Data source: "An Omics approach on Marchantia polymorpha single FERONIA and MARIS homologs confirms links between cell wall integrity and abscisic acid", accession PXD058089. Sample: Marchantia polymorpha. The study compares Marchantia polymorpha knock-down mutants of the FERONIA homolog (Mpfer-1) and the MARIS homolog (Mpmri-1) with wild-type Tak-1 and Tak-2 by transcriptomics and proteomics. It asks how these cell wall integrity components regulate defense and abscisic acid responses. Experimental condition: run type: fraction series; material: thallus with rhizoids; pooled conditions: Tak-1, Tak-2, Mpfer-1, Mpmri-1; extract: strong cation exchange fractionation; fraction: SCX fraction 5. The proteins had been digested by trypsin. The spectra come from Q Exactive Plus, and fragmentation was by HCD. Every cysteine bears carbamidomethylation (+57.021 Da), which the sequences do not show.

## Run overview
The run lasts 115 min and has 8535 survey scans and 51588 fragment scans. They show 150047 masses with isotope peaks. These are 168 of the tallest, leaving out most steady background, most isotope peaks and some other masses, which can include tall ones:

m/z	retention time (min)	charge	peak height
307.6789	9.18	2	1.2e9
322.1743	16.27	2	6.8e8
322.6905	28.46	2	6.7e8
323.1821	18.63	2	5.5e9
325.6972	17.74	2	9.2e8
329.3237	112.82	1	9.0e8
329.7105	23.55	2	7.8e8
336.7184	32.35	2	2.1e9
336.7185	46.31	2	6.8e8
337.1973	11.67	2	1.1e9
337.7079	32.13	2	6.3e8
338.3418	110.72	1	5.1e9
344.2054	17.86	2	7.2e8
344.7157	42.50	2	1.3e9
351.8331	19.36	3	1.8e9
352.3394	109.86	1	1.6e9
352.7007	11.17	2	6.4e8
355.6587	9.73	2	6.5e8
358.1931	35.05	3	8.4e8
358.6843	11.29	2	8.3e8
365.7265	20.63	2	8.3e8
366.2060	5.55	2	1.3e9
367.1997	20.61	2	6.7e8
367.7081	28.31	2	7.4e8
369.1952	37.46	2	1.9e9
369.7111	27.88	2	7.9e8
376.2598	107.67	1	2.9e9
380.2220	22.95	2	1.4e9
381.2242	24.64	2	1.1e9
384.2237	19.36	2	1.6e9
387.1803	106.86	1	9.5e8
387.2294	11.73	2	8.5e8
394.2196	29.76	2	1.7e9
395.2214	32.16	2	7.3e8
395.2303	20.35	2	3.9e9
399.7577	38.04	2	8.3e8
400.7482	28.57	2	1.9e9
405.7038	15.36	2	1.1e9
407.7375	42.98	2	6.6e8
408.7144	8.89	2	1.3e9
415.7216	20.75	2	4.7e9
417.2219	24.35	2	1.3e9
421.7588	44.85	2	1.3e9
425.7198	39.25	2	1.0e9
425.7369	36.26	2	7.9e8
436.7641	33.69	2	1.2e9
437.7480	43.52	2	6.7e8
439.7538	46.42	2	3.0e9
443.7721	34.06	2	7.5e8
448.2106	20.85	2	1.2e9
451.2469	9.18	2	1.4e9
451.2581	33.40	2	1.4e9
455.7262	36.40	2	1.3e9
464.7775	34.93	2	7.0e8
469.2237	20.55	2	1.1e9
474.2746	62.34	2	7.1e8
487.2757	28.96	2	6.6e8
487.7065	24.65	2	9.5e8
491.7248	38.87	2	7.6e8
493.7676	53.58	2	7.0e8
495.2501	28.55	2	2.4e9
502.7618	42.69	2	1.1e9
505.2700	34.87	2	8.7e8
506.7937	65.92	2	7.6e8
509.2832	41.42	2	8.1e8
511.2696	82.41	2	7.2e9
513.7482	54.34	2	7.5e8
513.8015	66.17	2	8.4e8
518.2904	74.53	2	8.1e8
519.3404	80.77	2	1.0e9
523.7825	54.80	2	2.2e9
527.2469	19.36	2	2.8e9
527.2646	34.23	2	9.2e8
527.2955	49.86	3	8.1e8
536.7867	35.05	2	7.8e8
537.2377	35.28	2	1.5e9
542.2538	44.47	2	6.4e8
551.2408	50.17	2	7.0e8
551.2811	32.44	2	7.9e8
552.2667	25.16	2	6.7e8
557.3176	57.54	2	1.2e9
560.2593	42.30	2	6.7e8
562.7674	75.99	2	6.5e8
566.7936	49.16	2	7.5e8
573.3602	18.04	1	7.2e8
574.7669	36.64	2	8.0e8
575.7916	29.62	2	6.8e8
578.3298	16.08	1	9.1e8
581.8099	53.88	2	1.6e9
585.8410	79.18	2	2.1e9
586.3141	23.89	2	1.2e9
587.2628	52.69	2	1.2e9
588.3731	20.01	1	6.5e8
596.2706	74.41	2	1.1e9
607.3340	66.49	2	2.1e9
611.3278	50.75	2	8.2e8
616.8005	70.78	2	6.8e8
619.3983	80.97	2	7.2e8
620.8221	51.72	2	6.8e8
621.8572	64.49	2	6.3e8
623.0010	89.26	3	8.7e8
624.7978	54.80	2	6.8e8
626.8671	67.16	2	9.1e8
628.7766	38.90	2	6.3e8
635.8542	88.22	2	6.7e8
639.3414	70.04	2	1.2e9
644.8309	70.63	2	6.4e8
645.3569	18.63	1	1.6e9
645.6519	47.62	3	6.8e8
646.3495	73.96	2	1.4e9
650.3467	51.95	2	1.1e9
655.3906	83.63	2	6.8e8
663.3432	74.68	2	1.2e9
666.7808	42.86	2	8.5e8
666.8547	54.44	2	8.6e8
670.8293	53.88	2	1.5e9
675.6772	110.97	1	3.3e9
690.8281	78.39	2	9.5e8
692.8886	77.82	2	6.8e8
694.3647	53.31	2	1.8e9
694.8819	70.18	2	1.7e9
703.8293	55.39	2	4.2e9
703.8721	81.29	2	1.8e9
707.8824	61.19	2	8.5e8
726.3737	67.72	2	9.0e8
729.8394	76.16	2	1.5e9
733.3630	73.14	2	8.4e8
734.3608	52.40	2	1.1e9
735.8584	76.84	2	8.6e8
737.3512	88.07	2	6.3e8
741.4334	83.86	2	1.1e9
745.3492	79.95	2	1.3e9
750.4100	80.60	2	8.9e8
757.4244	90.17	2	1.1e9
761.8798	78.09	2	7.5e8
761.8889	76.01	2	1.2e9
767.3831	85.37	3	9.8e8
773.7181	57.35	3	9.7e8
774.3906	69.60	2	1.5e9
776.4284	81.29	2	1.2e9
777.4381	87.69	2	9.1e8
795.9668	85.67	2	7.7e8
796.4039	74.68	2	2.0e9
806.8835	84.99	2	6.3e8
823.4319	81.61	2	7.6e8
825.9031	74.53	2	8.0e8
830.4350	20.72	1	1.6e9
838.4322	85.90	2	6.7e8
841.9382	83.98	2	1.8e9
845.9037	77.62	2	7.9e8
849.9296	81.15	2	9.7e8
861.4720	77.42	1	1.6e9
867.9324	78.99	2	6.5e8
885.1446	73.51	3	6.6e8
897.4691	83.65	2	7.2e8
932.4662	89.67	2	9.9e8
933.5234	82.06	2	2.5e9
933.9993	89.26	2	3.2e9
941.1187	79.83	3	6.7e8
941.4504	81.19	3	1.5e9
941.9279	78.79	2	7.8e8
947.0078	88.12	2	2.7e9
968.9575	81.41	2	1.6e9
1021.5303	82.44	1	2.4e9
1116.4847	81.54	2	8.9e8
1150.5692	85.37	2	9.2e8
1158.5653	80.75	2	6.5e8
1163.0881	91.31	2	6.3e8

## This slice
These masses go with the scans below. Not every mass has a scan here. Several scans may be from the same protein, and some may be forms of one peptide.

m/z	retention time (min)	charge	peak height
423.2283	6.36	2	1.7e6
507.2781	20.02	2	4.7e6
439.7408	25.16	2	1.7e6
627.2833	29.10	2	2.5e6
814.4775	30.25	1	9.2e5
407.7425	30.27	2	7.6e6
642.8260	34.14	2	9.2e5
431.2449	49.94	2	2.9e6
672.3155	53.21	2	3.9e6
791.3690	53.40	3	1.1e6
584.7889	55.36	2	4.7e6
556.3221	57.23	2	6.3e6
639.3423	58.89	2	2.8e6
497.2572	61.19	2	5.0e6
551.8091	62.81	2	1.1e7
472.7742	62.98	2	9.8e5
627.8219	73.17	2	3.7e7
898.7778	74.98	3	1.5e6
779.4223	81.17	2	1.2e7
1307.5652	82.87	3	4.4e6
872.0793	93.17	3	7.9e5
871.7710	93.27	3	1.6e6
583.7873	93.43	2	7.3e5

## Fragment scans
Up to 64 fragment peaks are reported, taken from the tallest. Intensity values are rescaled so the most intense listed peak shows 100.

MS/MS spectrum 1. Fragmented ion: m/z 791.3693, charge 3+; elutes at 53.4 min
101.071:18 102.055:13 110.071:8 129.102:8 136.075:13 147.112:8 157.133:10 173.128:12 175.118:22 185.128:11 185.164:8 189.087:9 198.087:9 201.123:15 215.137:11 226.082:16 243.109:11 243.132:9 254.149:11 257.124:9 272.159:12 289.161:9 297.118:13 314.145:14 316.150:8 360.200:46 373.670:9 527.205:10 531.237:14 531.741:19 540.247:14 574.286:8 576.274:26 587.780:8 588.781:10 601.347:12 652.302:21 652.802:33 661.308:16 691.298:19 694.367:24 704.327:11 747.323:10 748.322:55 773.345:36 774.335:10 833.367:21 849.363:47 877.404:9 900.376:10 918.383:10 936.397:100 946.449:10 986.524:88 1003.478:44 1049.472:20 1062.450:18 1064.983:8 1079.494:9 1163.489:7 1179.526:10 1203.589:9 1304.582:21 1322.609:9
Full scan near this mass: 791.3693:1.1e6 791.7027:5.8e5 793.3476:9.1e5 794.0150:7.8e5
Peak annotations:
- y_1, 175.118
- y_3, 289.161
- y_4, 360.200
- y_6, 576.274
- y_7, 691.298
- y_8, 748.322
- y_9, 849.363
- y_10, 936.397
- y_11, 1049.472
- b_2, 243.109
- b_3, 314.145
- b_10, 1079.494
- b_10++, 540.247
- b_12++, 661.308
- y_10-H2O, 918.383
- b_2-NH3, 226.082
- b_3-NH3, 297.118
- b_7-NH3, 747.323
- b_7-H2O++, 373.670
- b_9-H2O, 946.449
- b_10-NH3, 1062.450
- b_10-H2O++, 531.237
- b_10-NH3++, 531.741
- b_11-H2O++, 587.780
- b_12-NH3, 1304.582
- b_12-H2O++, 652.302
- b_12-NH3++, 652.802
- a_1, 101.071
- internal IS-CO, 173.128
- internal ST, 189.087
- internal IS, 201.123
- internal LE-CO, 215.137
- internal LE, 243.132
- internal AQG, 257.124
- internal ISD, 316.150
- imm(E), 102.055
- imm(H), 110.071
Matches:
1) QNAQGQHISDLEISTGDTDAGGR as its M+2 isotope	99%
From: Elongation factor-like 1 (Mp_5g09030, A0AAF6BGG5)

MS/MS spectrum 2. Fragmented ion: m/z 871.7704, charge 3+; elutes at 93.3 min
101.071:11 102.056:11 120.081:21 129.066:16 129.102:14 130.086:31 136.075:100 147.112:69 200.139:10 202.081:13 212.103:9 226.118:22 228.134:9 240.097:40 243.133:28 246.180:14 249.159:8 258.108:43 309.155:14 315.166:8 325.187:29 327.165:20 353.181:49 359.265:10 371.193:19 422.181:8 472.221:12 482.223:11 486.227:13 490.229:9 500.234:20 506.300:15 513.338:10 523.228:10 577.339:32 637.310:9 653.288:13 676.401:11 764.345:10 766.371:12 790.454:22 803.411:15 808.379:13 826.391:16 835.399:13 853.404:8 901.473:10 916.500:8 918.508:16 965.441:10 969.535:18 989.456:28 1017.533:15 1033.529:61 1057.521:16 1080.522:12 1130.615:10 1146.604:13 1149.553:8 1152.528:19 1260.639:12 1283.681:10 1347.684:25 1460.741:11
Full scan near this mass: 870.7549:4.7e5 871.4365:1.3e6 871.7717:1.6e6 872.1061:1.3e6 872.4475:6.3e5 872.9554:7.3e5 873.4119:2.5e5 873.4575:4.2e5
Peak annotations:
- y_1, 147.112
- y_2, 246.180
- y_3, 359.265
- y_4, 506.300
- y_5, 577.339
- y_6, 676.401
- y_7, 790.454
- y_8, 918.508
- y_9, 1033.529
- y_10, 1146.604
- y_11, 1260.639
- y_12, 1347.684
- b_2, 258.108
- b_3, 371.193
- b_4, 500.234
- b_7, 826.391
- b_8, 989.456
- b_9, 1152.528
- y_1-H2O, 129.102
- y_1-NH3, 130.086
- y_5-CH4SO, 513.338
- y_8-NH3, 901.473
- y_9-CH4SO, 969.535
- y_14-H2O++, 803.411
- b_2-H2O, 240.097
- b_3-H2O, 353.181
- b_4-H2O, 482.223
- b_7-H2O, 808.379
- a_1, 102.056
- internal NL-CO, 200.139
- internal SN, 202.081
- internal PQ, 226.118
- internal NL, 228.134
- internal IE, 243.133
- internal PQT-H2O, 309.155
- internal LSN, 315.166
- internal PQT, 327.165
- internal PQTY, 490.229
- internal PQTYY, 653.288
- internal PQTYYL, 766.371
- imm(Q), 101.071
- imm(Y), 136.075
Matches:
1) EQIEPQTYYLSNLDQNVAM[+15.9949]LVK as its M+1 isotope	99%
From: Uncharacterized protein (Mp_4g08550, A0AAF6B7T0)

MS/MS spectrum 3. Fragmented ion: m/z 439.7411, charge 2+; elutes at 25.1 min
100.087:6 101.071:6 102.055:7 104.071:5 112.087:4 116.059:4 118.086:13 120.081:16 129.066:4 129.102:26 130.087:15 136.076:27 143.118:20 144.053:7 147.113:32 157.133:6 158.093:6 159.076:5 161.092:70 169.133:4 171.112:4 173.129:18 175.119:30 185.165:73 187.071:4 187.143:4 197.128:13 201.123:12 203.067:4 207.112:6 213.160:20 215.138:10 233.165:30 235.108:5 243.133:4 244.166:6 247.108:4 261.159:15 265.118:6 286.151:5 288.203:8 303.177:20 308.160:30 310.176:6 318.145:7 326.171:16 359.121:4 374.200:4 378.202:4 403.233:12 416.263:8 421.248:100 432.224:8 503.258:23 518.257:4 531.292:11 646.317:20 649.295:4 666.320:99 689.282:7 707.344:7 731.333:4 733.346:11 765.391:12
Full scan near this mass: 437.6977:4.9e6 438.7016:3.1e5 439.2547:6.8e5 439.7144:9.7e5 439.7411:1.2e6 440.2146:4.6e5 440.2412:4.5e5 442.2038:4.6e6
Peak annotations:
- y_1, 175.119
- y_2, 303.177
- y_3, 432.224
- y_4, 503.258
- y_5, 666.320
- y_6, 765.391
- b_2, 213.160
- y_1-NH3, 158.093
- y_2-NH3, 286.151
- y_5-NH3, 649.295
- a_2, 185.165
- imm(Q), 101.071
- imm(E), 102.055
- imm(R-NH3), 112.087
- imm(Y), 136.076
Matches:
1) LVYAEQR	98%
From: GRIP domain-containing protein (Mp_6g07280, A0AAF6BPG4)

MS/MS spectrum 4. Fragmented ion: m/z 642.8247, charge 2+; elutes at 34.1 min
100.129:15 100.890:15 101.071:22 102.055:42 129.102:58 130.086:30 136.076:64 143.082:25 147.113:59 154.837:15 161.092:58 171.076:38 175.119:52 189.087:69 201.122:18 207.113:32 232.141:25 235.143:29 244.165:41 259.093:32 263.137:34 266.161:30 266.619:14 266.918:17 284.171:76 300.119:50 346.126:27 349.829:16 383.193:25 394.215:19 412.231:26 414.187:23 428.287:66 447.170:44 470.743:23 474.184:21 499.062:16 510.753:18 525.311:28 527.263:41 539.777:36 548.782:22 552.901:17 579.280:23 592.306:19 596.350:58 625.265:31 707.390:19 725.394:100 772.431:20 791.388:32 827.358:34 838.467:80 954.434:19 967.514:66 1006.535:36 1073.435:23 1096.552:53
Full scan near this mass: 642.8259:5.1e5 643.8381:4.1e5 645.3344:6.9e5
Peak annotations:
- y_1, 147.113
- y_2, 284.171
- y_3, 412.231
- y_4, 525.311
- y_5, 596.350
- y_6, 725.394
- y_7, 838.467
- y_8, 967.514
- y_9, 1096.552
- y_9++, 548.782
- y_10++, 592.306
- b_2, 189.087
- b_4, 447.170
- y_1-H2O, 129.102
- y_1-NH3, 130.086
- y_2-H2O, 266.161
- y_3-H2O, 394.215
- y_6-H2O, 707.390
- y_9-H2O++, 539.777
- b_2-H2O, 171.076
- b_3-H2O, 300.119
- a_2, 161.092
- internal EE, 259.093
- internal SEE, 346.126
- imm(Q), 101.071
- imm(E), 102.055
Matches:
1) TSEEIEALQHK	99%
From: GRIP domain-containing protein (Mp_6g07280, A0AAF6BPG4)

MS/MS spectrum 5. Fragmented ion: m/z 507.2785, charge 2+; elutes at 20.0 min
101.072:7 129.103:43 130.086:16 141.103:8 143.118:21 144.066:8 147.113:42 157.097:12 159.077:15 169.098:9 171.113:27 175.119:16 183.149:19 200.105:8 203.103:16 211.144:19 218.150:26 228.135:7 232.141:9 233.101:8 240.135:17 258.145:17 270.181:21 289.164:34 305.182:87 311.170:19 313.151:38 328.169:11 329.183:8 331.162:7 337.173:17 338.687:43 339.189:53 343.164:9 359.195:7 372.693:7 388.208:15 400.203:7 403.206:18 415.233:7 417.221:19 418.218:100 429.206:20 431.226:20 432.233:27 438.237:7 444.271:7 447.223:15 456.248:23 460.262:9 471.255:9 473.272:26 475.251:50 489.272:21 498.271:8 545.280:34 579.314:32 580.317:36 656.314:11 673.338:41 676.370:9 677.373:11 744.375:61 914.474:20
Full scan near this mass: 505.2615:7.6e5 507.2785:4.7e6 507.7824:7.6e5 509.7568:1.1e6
Peak annotations:
- y_1, 175.119
- y_2, 232.141
- y_4, 417.221
- y_5, 545.280
- y_6, 673.338
- y_6++, 337.173
- y_7, 744.375
- y_7++, 372.693
- y_9, 914.474
- b_2, 157.097
- b_3, 270.181
- y_6-NH3, 656.314
- a_2, 129.103
- prec-H2O++, 498.271
- imm(Q), 101.072
Matches:
1) VGLAQQNAGR	99%
From: GRIP domain-containing protein (Mp_6g07280, A0AAF6BPG4)

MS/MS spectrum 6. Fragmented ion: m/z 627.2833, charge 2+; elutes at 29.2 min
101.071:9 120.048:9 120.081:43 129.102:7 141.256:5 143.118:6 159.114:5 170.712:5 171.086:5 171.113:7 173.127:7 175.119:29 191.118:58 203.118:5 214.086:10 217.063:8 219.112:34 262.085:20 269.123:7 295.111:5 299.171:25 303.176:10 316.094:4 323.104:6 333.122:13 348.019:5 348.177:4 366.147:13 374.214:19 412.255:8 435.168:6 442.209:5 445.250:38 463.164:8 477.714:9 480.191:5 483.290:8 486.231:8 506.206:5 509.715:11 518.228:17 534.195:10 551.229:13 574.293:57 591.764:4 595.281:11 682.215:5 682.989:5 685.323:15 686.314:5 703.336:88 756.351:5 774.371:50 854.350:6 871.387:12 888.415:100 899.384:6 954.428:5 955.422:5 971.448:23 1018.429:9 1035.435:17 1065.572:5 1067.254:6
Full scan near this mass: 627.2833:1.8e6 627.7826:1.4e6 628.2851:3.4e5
Peak annotations:
- y_1, 175.119
- y_2, 303.176
- y_3, 374.214
- y_4, 445.250
- y_5, 574.293
- y_6, 703.336
- y_7, 774.371
- y_8, 888.415
- y_9++, 518.228
- y_10++, 591.764
- b_2, 219.112
- b_3, 366.147
- b_4, 480.191
- b_5, 551.229
- y_6-H2O, 685.323
- y_6-NH3, 686.314
- y_8-NH3, 871.387
- y_9-CH4SO, 971.448
- y_9-NH3, 1018.429
- y_9-CH4SO++, 486.231
- y_9-NH3++, 509.715
- b_4-NH3, 463.164
- b_5-NH3, 534.195
- a_2, 191.118
- prec-CH4SO++, 595.281
- internal M[+15.9949]N, 262.085
- internal FM[+15.9949], 295.111
- internal M[+15.9949]NA, 333.122
- imm(Q), 101.071
- imm(F), 120.081
Matches:
1) AFM[+15.9949]NAEEAAQR	99%
From: Probable enoyl-CoA hydratase, mitochondrial (Mp_6g19510, A0AAF6BTU4)

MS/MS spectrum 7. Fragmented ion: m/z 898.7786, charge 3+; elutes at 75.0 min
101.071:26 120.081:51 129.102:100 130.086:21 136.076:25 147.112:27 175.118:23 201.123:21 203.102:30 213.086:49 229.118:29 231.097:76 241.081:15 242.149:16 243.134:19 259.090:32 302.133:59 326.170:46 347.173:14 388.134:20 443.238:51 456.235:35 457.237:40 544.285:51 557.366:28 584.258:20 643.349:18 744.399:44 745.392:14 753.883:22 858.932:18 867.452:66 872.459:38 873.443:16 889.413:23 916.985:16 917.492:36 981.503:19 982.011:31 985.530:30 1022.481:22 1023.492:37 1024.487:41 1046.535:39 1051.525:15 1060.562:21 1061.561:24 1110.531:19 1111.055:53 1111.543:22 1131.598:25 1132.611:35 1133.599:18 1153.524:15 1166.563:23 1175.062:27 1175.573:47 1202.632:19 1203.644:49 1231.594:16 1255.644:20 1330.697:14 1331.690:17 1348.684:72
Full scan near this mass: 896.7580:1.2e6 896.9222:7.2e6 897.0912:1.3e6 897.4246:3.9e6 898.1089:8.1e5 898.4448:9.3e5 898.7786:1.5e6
Peak annotations:
- y_1, 175.118
- y_4, 443.238
- y_5, 544.285
- y_6, 643.349
- y_7, 744.399
- y_8, 872.459
- y_9, 985.530
- y_14++, 753.883
- y_17++, 867.452
- y_18++, 916.985
- y_19++, 981.503
- y_22++, 1175.062
- y_23++, 1231.594
- b_2, 231.097
- y_14-NH3++, 745.392
- y_17-NH3++, 858.932
- y_22-NH3++, 1166.563
- b_2-H2O, 213.086
- b_3-H2O, 326.170
- b_5-H2O, 584.258
- a_2, 203.102
- internal EEE, 388.134
- imm(Q), 101.071
- y_18++ isotope, 917.492
- y_19++ isotope, 982.011
- y_22++ isotope, 1175.573
Matches:
1) ETIEEEEVGAVNHNGVIQTVTPNGR as its M+2 isotope	99%
From: Elongation factor-like 1 (Mp_5g09030, A0AAF6BGG5)

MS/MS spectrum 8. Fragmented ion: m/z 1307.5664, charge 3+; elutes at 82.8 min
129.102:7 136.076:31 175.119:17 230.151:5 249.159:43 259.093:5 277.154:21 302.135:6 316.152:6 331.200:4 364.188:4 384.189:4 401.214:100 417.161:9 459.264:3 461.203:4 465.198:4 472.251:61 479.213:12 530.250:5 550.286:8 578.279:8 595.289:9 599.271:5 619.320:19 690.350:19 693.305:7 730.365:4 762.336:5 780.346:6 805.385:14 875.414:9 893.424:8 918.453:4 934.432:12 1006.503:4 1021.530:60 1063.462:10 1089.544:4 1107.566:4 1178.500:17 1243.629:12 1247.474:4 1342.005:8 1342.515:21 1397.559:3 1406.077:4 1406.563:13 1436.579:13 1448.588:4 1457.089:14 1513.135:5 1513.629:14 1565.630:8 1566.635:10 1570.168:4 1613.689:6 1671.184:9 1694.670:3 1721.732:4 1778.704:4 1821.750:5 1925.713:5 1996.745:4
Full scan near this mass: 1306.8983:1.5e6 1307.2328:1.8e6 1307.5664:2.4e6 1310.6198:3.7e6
Peak annotations:
- y_1, 175.119
- y_3, 401.214
- y_4, 472.251
- y_5, 619.320
- y_6, 690.350
- y_7, 805.385
- y_8, 934.432
- y_9, 1063.462
- y_10, 1178.500
- y_12, 1436.579
- y_13, 1565.630
- y_14, 1694.670
- y_24++, 1342.005
- y_25++, 1406.077
- y_27++, 1513.135
- b_2, 277.154
- b_3, 364.188
- b_4, 479.213
- b_5, 578.279
- b_6, 693.305
- b_7, 780.346
- b_8, 893.424
- b_9, 1006.503
- b_10, 1107.566
- y_3-NH3, 384.189
- y_25-NH3++, 1397.559
- b_4-H2O, 461.203
- b_7-H2O, 762.336
- b_8-H2O, 875.414
- b_10-H2O, 1089.544
- a_2, 249.159
- a_5, 550.286
- internal TK, 230.151
- internal EE, 259.093
- internal SDV, 302.135
- internal LSD, 316.152
- internal SDVD, 417.161
- imm(Y), 136.076
- y_24++ isotope, 1342.515
- y_27++ isotope, 1513.629
- y_13 isotope, 1566.635
Matches:
1) YLSDVDSILTKPSSTGEEADDEEEEDEEDAFAPER as its M+3 isotope	99%
From: Elongation factor-like 1 (Mp_5g09030, A0AAF6BGG5)

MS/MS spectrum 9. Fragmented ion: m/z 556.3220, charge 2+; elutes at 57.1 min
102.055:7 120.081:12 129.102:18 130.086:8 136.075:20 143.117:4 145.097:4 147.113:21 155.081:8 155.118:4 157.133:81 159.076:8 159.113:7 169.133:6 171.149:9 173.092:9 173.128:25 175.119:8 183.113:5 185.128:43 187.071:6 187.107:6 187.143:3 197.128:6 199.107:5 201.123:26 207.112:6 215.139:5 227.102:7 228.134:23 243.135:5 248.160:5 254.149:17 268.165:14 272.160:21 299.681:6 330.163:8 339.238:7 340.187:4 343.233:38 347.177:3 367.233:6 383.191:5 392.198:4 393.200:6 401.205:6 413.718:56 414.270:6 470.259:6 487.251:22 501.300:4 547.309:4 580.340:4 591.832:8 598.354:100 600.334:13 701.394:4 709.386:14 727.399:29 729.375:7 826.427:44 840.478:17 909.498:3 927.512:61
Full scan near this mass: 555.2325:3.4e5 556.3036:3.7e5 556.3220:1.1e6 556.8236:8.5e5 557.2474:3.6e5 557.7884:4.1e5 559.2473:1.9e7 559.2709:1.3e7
Peak annotations:
- y_1, 147.113
- y_3, 343.233
- y_4, 414.270
- y_5, 501.300
- y_6, 598.354
- y_6++, 299.681
- y_7, 727.399
- y_8, 840.478
- y_9, 927.512
- b_2, 185.128
- b_3, 272.160
- y_1-H2O, 129.102
- y_1-NH3, 130.086
- y_6-H2O, 580.340
- y_7-H2O, 709.386
- y_9-H2O, 909.498
- b_3-H2O, 254.149
- b_4-H2O, 367.233
- a_2, 157.133
- internal SA, 159.076
- internal PV-CO, 169.133
- internal LS-CO, 173.128
- internal LS-H2O, 183.113
- internal PV, 197.128
- internal EP-CO, 199.107
- internal LS, 201.123
- internal LE-CO, 215.139
- internal EP, 227.102
- internal LE, 243.135
- internal APV, 268.165
- internal SLE, 330.163
- internal LEP, 340.187
- imm(E), 102.055
Matches:
1) ALSLEPSAPVK	99%
From: Uncharacterized protein (Mp_4g08550, A0AAF6B7T0)

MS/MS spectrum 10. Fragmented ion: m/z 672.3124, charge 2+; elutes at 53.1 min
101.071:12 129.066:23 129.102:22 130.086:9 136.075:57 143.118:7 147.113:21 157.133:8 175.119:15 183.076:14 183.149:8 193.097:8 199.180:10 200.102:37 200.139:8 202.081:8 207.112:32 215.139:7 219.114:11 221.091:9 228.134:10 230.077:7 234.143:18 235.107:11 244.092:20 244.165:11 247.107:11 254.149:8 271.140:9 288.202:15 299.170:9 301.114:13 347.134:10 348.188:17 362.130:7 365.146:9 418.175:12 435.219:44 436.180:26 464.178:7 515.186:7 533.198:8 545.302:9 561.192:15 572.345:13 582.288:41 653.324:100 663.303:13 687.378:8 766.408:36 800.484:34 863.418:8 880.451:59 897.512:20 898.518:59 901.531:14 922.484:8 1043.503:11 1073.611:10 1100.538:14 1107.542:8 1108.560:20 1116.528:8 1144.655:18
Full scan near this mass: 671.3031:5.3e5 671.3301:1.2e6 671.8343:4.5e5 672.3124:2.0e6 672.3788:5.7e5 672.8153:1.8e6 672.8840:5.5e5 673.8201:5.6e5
Peak annotations:
- y_1, 147.113
- y_2, 234.143
- y_3, 348.188
- y_4, 435.219
- y_5, 582.288
- y_6, 653.324
- y_7, 766.408
- y_8, 880.451
- y_10, 1100.538
- b_2, 129.066
- b_3, 244.092
- b_4, 301.114
- b_5, 464.178
- y_1-H2O, 129.102
- y_1-NH3, 130.086
- y_8-NH3, 863.418
- b_6-NH3, 561.192
- a_2, 101.071
- a_5, 436.180
- prec-H2O++, 663.303
- internal GY-CO, 193.097
- internal NI-CO, 200.139
- internal SN, 202.081
- internal FS-CO, 207.112
- internal AF, 219.114
- internal GY, 221.091
- internal NI, 228.134
- internal GDG, 230.077
- internal FS, 235.107
- internal NIA, 299.170
- imm(Y), 136.075
Matches:
1) AGDGYNIAFSNSK	99%
From: GRIP domain-containing protein (Mp_6g07280, A0AAF6BPG4)
Likely interfering peptide: AQATATPGSVILSK, charge 2, m/z 672.38; its peaks: b_2 200.102, b_3 271.140, y_8 800.484, y_9 901.531, y_12 1144.655

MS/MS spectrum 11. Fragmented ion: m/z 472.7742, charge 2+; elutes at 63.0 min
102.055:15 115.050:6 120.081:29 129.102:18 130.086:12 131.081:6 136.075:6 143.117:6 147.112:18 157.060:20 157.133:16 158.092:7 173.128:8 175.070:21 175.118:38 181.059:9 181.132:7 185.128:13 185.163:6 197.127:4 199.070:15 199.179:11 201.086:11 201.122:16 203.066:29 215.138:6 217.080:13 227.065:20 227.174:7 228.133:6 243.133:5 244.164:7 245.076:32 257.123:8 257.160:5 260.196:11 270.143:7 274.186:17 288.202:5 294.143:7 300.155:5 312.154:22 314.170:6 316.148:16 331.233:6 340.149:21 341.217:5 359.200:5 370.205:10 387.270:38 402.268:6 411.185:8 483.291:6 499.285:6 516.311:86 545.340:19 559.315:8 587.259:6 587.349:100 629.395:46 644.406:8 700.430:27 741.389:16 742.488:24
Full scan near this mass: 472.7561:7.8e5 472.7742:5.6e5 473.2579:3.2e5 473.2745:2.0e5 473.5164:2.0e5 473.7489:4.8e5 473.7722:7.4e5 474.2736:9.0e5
Peak annotations:
- y_1, 147.112
- y_2, 260.196
- y_3, 331.233
- y_4, 402.268
- y_5, 516.311
- y_6, 629.395
- b_2, 203.066
- b_3, 316.148
- y_1-H2O, 129.102
- y_1-NH3, 130.086
- y_5-NH3, 499.285
- a_2, 175.070
- internal NAA, 257.123
- internal LLN, 341.217
- internal LNAA, 370.205
Matches:
1) SDLLNAALK	99%
From: Mandelate racemase/muconate lactonizing enzyme C-terminal domain-containing protein (AXG93_723s1220, A0A176VBP3)

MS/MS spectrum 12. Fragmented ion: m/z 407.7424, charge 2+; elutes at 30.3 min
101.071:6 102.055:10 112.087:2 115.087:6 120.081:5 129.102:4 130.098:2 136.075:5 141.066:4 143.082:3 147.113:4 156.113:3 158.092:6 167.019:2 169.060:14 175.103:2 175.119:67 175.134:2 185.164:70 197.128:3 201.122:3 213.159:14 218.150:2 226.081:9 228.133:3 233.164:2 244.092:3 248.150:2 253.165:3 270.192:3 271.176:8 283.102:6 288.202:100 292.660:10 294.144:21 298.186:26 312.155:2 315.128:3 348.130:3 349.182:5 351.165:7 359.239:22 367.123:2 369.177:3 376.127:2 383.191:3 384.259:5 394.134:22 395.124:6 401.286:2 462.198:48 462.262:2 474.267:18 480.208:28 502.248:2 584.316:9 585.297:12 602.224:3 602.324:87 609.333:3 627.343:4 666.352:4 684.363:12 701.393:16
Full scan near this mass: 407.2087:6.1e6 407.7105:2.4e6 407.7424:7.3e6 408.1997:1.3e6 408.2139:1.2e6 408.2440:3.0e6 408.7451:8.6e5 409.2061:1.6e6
Peak annotations:
- y_1, 175.119
- y_2, 288.202
- y_3, 359.239
- y_4, 474.267
- y_5, 602.324
- y_6, 701.393
- b_2, 213.159
- y_1-NH3, 158.092
- y_2-H2O, 270.192
- y_2-NH3, 271.176
- y_5-H2O, 584.316
- y_5-NH3, 585.297
- y_5-H2O++, 292.660
- y_6-NH3, 684.363
- a_2, 185.164
- internal VQ, 228.133
- internal QD, 244.092
- internal QDA, 315.128
- imm(Q), 101.071
- imm(R-NH3), 112.087
Matches:
1) LVQDAIR	99%
From: Uncharacterized protein (Mp_4g08550, A0AAF6B7T0)

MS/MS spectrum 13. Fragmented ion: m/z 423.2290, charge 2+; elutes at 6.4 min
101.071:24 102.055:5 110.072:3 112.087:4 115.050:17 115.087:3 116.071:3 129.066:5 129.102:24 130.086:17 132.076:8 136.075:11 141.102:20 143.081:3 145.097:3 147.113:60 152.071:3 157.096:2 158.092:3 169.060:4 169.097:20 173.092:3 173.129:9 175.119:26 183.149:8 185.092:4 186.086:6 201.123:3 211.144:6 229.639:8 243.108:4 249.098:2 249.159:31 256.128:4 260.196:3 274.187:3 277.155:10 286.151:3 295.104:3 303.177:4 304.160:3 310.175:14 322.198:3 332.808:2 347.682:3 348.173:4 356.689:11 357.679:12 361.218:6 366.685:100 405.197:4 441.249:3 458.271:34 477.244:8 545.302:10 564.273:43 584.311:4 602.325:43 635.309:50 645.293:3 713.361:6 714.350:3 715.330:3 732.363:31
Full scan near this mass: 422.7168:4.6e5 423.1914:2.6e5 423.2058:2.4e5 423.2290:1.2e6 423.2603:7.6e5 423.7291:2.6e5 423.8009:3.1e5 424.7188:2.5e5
Peak annotations:
- y_1, 175.119
- y_2, 303.177
- y_4, 477.244
- y_5, 564.273
- y_6, 635.309
- y_7, 732.363
- y_7++, 366.685
- b_2, 211.144
- y_1-NH3, 158.092
- y_2-NH3, 286.151
- y_7-H2O, 714.350
- y_7-NH3, 715.330
- y_7-H2O++, 357.679
- a_2, 183.149
- internal PAS, 256.128
- imm(Q), 101.071
- imm(R-NH3), 112.087
Matches:
1) IPASSSQR	99%
From: Mandelate racemase/muconate lactonizing enzyme C-terminal domain-containing protein (AXG93_723s1220, A0A176VBP3)

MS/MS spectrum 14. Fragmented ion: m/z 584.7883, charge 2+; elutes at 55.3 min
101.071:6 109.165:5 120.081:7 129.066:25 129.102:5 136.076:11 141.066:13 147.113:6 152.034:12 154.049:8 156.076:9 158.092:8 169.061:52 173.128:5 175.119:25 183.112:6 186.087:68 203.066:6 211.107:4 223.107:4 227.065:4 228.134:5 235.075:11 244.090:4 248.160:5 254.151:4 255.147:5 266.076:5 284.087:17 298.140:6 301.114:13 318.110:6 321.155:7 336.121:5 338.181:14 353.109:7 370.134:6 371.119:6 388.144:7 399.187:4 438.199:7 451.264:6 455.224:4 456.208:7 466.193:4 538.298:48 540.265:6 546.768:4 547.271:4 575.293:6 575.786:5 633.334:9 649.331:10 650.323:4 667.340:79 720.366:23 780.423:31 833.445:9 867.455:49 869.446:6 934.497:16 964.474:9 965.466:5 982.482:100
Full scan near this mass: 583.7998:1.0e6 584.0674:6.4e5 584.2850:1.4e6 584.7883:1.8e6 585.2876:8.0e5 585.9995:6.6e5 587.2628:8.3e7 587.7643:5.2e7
Peak annotations:
- y_1, 175.119
- y_2, 338.181
- y_3, 451.264
- y_4, 538.298
- y_5, 667.340
- y_6, 780.423
- y_7, 867.455
- y_8, 982.482
- b_2, 186.087
- b_3, 301.114
- b_4, 388.144
- y_2-NH3, 321.155
- y_5-H2O, 649.331
- y_8-H2O, 964.474
- y_9-H2O++, 546.768
- b_2-NH3, 169.061
- b_3-NH3, 284.087
- b_4-H2O, 370.134
- b_4-NH3, 371.119
- a_2, 158.092
- internal DS, 203.066
- internal QD, 244.090
- imm(Q), 101.071
- imm(Y), 136.076
- y_9-H2O++ isotope, 547.271
Matches:
1) GQDSIESLYR as its M+1 isotope	90%
From: Pectin acetylesterase (AXG93_704s1000, A0A176VIJ7)

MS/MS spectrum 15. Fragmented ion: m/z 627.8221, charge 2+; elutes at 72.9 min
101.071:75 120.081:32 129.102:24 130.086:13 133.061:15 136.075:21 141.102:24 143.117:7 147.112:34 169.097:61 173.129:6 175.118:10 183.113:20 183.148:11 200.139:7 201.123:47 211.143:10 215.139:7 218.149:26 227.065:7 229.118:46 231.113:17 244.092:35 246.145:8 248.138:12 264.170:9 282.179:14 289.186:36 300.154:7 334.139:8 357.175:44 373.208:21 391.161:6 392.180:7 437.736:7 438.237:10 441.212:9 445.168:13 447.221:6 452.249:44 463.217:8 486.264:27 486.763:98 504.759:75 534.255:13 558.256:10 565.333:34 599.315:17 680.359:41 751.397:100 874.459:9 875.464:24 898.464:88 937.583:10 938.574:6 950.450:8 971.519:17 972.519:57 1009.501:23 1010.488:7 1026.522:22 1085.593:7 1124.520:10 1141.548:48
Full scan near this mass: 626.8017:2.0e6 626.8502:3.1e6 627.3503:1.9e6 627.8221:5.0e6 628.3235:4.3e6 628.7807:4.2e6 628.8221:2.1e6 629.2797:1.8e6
Peak annotations:
- y_1, 147.112
- y_2, 218.149
- y_3, 289.186
- y_4, 452.249
- y_5, 565.333
- y_6, 680.359
- y_7, 751.397
- y_8, 898.464
- y_9, 1026.522
- y_10, 1141.548
- b_2, 229.118
- b_3, 357.175
- y_1-H2O, 129.102
- y_1-NH3, 130.086
- y_2-H2O, 200.139
- y_9-NH3, 1009.501
- y_9-H2O++, 504.759
- y_10-NH3, 1124.520
- b_5-NH3, 558.256
- a_2, 201.123
- internal DQ, 244.092
- internal ADL, 300.154
- internal FAD, 334.139
- internal DQF, 391.161
- internal DLY, 392.180
- internal FADL, 447.221
- internal ADLY, 463.217
- imm(Q), 101.071
- imm(F), 120.081
- imm(Y), 136.075
Matches:
1) IDQFADLYAAK	99%
From: Elongation factor-like 1 (Mp_5g09030, A0AAF6BGG5)

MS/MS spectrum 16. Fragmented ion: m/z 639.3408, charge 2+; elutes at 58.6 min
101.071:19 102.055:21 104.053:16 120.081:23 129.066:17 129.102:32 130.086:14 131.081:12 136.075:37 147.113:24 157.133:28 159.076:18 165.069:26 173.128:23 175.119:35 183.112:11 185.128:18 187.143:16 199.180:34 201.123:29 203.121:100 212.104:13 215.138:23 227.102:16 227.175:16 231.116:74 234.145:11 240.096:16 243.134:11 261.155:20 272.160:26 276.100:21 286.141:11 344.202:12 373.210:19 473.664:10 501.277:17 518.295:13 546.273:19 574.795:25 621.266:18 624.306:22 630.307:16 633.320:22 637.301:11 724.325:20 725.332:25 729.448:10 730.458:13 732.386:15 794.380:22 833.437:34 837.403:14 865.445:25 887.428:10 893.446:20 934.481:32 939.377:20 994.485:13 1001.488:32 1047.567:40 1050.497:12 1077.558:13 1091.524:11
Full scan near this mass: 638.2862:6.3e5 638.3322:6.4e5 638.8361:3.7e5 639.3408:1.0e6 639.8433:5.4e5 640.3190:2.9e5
Peak annotations:
- y_1, 147.113
- y_2, 261.155
- y_5, 518.295
- y_6, 633.320
- y_7, 732.386
- y_8, 833.437
- y_9, 934.481
- y_10, 1047.567
- b_2, 231.116
- b_3, 344.202
- y_1-H2O, 129.102
- y_1-NH3, 130.086
- a_2, 203.121
- imm(M), 104.053
Matches:
1) MVLTTVDSAVNK	99%
From: Mandelate racemase/muconate lactonizing enzyme C-terminal domain-containing protein (AXG93_723s1220, A0A176VBP3)

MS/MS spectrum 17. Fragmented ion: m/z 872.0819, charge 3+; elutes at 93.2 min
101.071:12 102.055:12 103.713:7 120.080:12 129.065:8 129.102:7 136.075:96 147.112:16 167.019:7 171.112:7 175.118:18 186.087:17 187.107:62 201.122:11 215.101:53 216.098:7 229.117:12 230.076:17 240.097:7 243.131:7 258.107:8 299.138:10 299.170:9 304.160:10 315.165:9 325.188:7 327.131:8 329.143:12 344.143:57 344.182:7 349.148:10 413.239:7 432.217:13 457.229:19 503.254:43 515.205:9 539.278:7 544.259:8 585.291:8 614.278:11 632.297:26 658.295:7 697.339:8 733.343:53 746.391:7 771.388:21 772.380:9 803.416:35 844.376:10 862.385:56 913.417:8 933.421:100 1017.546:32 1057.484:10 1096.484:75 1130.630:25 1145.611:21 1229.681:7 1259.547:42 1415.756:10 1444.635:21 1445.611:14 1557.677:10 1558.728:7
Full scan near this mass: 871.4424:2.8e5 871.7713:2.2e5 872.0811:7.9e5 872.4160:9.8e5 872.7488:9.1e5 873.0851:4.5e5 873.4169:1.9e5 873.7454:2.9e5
Peak annotations:
- y_1, 175.118
- y_2, 304.160
- y_3, 432.217
- y_4, 503.254
- y_5, 632.297
- y_6, 733.343
- y_7, 862.385
- y_8, 933.421
- y_9, 1096.484
- y_10, 1259.547
- y_12, 1444.635
- b_2, 215.101
- b_3, 344.143
- b_4, 457.229
- b_5, 544.259
- b_6, 658.295
- b_7, 771.388
- y_7-H2O, 844.376
- y_16-H2O++, 913.417
- a_2, 187.107
- internal LG, 171.112
- internal GQ, 186.087
- internal LS, 201.122
- internal QS, 216.098
- internal VE, 229.117
- internal QE-H2O, 240.097
- internal EL, 243.131
- internal QE, 258.107
- internal YY-CO, 299.138
- internal LGQ, 299.170
- internal LSN, 315.165
- internal YY, 327.131
- internal EAQ, 329.143
- internal GQY, 349.148
- imm(Q), 101.071
- imm(E), 102.055
- imm(Y), 136.075
Matches:
1) DVELSNLQSALGQYYAETEAQER	99%
From: GRIP domain-containing protein (Mp_6g07280, A0AAF6BPG4)

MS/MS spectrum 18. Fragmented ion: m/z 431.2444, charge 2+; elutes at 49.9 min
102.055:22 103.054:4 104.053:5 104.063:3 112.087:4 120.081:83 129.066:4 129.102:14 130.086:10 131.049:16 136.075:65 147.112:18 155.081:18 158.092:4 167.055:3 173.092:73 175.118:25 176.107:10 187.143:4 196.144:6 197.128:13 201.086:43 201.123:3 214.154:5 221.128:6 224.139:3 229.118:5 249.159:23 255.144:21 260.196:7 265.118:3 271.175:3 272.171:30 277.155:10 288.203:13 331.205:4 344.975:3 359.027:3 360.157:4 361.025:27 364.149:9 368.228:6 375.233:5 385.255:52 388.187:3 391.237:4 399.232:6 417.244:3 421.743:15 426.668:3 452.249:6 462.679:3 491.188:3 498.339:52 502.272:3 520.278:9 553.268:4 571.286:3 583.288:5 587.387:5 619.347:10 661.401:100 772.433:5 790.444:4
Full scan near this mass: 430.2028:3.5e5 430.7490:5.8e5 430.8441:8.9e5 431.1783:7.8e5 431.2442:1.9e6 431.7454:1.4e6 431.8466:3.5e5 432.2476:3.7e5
Peak annotations:
- y_1, 175.118
- y_2, 272.171
- y_3, 385.255
- y_4, 498.339
- y_5, 661.401
- y_5++, 331.205
- y_6, 790.444
- b_2, 201.086
- b_3, 364.149
- y_1-NH3, 158.092
- y_2-NH3, 255.144
- y_3-NH3, 368.228
- y_6-H2O, 772.433
- a_2, 173.092
- internal YI-CO, 249.159
- internal YI, 277.155
- imm(E), 102.055
- imm(R-NH3), 112.087
- imm(Y), 136.075
Matches:
1) AEYILPR	80%
2) AEYLIPR	20%
From: Uncharacterized protein (Mp_4g08550, A0AAF6B7T0)

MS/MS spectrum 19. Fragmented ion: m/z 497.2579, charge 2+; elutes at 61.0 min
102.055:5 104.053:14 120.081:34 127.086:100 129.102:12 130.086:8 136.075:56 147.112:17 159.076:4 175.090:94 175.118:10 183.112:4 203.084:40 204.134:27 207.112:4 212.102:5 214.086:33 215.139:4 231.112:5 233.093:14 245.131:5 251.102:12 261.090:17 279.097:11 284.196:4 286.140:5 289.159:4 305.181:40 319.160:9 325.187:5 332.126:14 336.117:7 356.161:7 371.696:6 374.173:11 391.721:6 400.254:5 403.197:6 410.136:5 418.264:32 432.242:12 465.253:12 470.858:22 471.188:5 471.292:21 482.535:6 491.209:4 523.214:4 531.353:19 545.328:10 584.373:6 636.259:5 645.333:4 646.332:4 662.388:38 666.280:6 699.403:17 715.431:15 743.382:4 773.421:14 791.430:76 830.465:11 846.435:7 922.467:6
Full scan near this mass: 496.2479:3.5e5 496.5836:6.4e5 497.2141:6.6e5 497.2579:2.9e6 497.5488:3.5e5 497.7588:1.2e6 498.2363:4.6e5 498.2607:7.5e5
Peak annotations:
- y_1, 147.112
- y_2, 204.134
- y_3, 305.181
- y_4, 418.264
- y_5, 531.353
- y_6, 662.388
- y_7, 791.430
- y_8, 922.467
- b_2, 203.084
- b_3, 332.126
- y_1-H2O, 129.102
- y_1-NH3, 130.086
- y_4-H2O, 400.254
- y_7-H2O, 773.421
- a_2, 175.090
- internal TG, 159.076
- internal LT, 215.139
- internal ME-CO, 233.093
- internal MI, 245.131
- internal ME, 261.090
- internal EMI-H2O, 356.161
- internal EMI, 374.173
- imm(E), 102.055
- imm(M), 104.053
Matches:
1) AMEMILTGK	99%
From: Probable enoyl-CoA hydratase, mitochondrial (Mp_6g19510, A0AAF6BTU4)

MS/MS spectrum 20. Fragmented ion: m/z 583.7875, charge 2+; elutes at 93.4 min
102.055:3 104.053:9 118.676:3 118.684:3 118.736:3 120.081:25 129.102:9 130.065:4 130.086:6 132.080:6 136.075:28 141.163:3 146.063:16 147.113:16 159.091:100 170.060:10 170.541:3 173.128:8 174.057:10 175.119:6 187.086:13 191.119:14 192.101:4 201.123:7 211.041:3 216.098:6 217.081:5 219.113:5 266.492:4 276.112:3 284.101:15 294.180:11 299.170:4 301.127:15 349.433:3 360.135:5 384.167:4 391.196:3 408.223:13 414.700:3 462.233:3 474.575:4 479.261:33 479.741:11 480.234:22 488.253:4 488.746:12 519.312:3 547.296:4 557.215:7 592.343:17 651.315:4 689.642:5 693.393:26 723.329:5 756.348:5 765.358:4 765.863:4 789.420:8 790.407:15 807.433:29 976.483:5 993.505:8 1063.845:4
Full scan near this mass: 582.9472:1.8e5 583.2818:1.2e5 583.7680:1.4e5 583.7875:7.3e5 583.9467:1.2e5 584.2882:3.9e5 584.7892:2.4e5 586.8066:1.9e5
Peak annotations:
- y_1, 147.113
- y_2, 294.180
- y_3, 408.223
- y_4, 479.261
- y_5, 592.343
- y_6, 693.393
- y_7, 807.433
- y_8, 993.505
- b_1, 174.057
- b_2, 360.135
- y_1-H2O, 129.102
- y_1-NH3, 130.086
- y_3-NH3, 391.196
- y_4-NH3, 462.233
- y_7-H2O, 789.420
- y_7-NH3, 790.407
- y_8-NH3, 976.483
- y_8-H2O++, 488.253
- y_8-NH3++, 488.746
- b_4-H2O, 557.215
- a_1, 146.063
- internal NT, 216.098
- internal IAN, 299.170
- internal WN, 301.127
- imm(M), 104.053
- imm(F), 120.081
- imm(W), 159.091
Matches:
1) [+42.0106]-MWNTIANFK	99%
From: GRIP domain-containing protein (Mp_6g07280, A0AAF6BPG4)

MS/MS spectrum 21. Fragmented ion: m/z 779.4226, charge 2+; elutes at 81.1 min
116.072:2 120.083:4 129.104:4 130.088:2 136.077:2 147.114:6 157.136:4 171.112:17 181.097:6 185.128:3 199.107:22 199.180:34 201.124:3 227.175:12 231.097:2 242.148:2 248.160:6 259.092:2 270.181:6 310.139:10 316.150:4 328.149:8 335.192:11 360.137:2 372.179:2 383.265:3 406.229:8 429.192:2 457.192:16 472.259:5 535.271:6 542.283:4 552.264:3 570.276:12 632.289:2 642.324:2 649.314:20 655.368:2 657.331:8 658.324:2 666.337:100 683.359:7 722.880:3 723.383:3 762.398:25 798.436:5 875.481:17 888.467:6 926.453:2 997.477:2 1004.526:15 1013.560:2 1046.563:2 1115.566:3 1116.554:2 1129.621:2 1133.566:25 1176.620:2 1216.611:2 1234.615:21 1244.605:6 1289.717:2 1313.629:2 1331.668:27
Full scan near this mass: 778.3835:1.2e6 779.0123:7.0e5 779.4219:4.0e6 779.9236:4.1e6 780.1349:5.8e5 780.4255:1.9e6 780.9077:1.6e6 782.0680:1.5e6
Peak annotations:
- y_1, 147.114
- y_2, 248.160
- y_3, 335.192
- y_4, 406.229
- y_5, 535.271
- y_6, 649.314
- y_7, 762.398
- y_8, 875.481
- y_9, 1004.526
- y_10, 1133.566
- y_11, 1234.615
- y_12, 1331.668
- y_12++, 666.337
- y_13++, 722.880
- b_2, 227.175
- b_6, 683.359
- y_1-NH3, 130.088
- y_6-NH3, 632.289
- y_10-H2O, 1115.566
- y_11-H2O, 1216.611
- y_12-H2O++, 657.331
- a_2, 199.180
- a_6, 655.368
- internal PT-CO, 171.112
- internal PT-H2O, 181.097
- internal PT, 199.107
- internal TE, 231.097
- internal EE, 259.092
- internal PTE-H2O, 310.139
- internal PTE, 328.149
- internal TEE, 360.137
- internal EEL, 372.179
- internal PTEE, 457.192
- internal PTEEL, 570.276
- y_13++ isotope, 723.383
Matches:
1) LLPTEELLNEASTK	99%
From: Elongation factor-like 1 (Mp_5g09030, A0AAF6BGG5)

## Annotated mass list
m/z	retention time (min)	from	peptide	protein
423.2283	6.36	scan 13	IPASSSQR	Mandelate racemase/muconate lactonizing enzyme C-terminal domain-containing protein (A0A176VBP3)
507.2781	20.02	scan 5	VGLAQQNAGR	GRIP domain-containing protein (A0AAF6BPG4)
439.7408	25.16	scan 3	LVYAEQR	GRIP domain-containing protein (A0AAF6BPG4)
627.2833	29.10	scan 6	AFM[+15.9949]NAEEAAQR	Probable enoyl-CoA hydratase, mitochondrial (A0AAF6BTU4)
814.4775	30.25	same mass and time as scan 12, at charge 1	LVQDAIR	Uncharacterized protein (A0AAF6B7T0)
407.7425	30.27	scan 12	LVQDAIR	Uncharacterized protein (A0AAF6B7T0)
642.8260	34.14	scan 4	TSEEIEALQHK	GRIP domain-containing protein (A0AAF6BPG4)
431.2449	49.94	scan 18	AEYILPR (I or L uncertain)	Uncharacterized protein (A0AAF6B7T0)
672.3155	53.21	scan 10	AGDGYNIAFSNSK	GRIP domain-containing protein (A0AAF6BPG4)
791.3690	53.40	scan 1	QNAQGQHISDLEISTGDTDAGGR as its M+2 isotope	Elongation factor-like 1 (A0AAF6BGG5)
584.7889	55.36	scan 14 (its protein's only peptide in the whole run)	GQDSIESLYR as its M+1 isotope	Pectin acetylesterase (A0A176VIJ7) (rests on one peptide)
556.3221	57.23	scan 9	ALSLEPSAPVK	Uncharacterized protein (A0AAF6B7T0)
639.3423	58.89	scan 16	MVLTTVDSAVNK	Mandelate racemase/muconate lactonizing enzyme C-terminal domain-containing protein (A0A176VBP3)
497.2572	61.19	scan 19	AMEMILTGK	Probable enoyl-CoA hydratase, mitochondrial (A0AAF6BTU4)
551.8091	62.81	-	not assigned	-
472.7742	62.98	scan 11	SDLLNAALK	Mandelate racemase/muconate lactonizing enzyme C-terminal domain-containing protein (A0A176VBP3)
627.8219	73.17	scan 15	IDQFADLYAAK	Elongation factor-like 1 (A0AAF6BGG5)
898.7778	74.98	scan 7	ETIEEEEVGAVNHNGVIQTVTPNGR as its M+2 isotope	Elongation factor-like 1 (A0AAF6BGG5)
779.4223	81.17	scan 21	LLPTEELLNEASTK	Elongation factor-like 1 (A0AAF6BGG5)
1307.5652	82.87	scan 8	YLSDVDSILTKPSSTGEEADDEEEEDEEDAFAPER as its M+3 isotope	Elongation factor-like 1 (A0AAF6BGG5)
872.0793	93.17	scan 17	DVELSNLQSALGQYYAETEAQER	GRIP domain-containing protein (A0AAF6BPG4)
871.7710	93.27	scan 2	EQIEPQTYYLSNLDQNVAM[+15.9949]LVK as its M+1 isotope	Uncharacterized protein (A0AAF6B7T0)
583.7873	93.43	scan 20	[+42.0106]-MWNTIANFK	GRIP domain-containing protein (A0AAF6BPG4)

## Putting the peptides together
- Scans 1, 7, 8, 15 and 21: 5 peptides of Elongation factor-like 1 (Mp_5g09030, A0AAF6BGG5). These scans cover residues 171-205, 221-231, 356-369, 410-432 and 610-634 of its 1041 residues.
- Scans 2, 9, 12 and 18: 4 peptides of Uncharacterized protein (Mp_4g08550, A0AAF6B7T0). These scans cover residues 24-34, 77-105 and 396-402 of its 495 residues.
- Scans 3, 4, 5, 10, 17 and 20: 6 peptides of GRIP domain-containing protein (Mp_6g07280, A0AAF6BPG4). These scans cover residues 1-9, 482-492, 504-526, 566-572, 651-660 and 729-741 of its 848 residues.
- Scans 6 and 19: 2 peptides of Probable enoyl-CoA hydratase, mitochondrial (Mp_6g19510, A0AAF6BTU4). These scans cover residues 253-272 of its 358 residues.
- Scans 11, 13 and 16: 3 peptides of Mandelate racemase/muconate lactonizing enzyme C-terminal domain-containing protein (AXG93_723s1220, A0A176VBP3). These scans cover residues 69-77, 641-648 and 848-859 of its 2175 residues.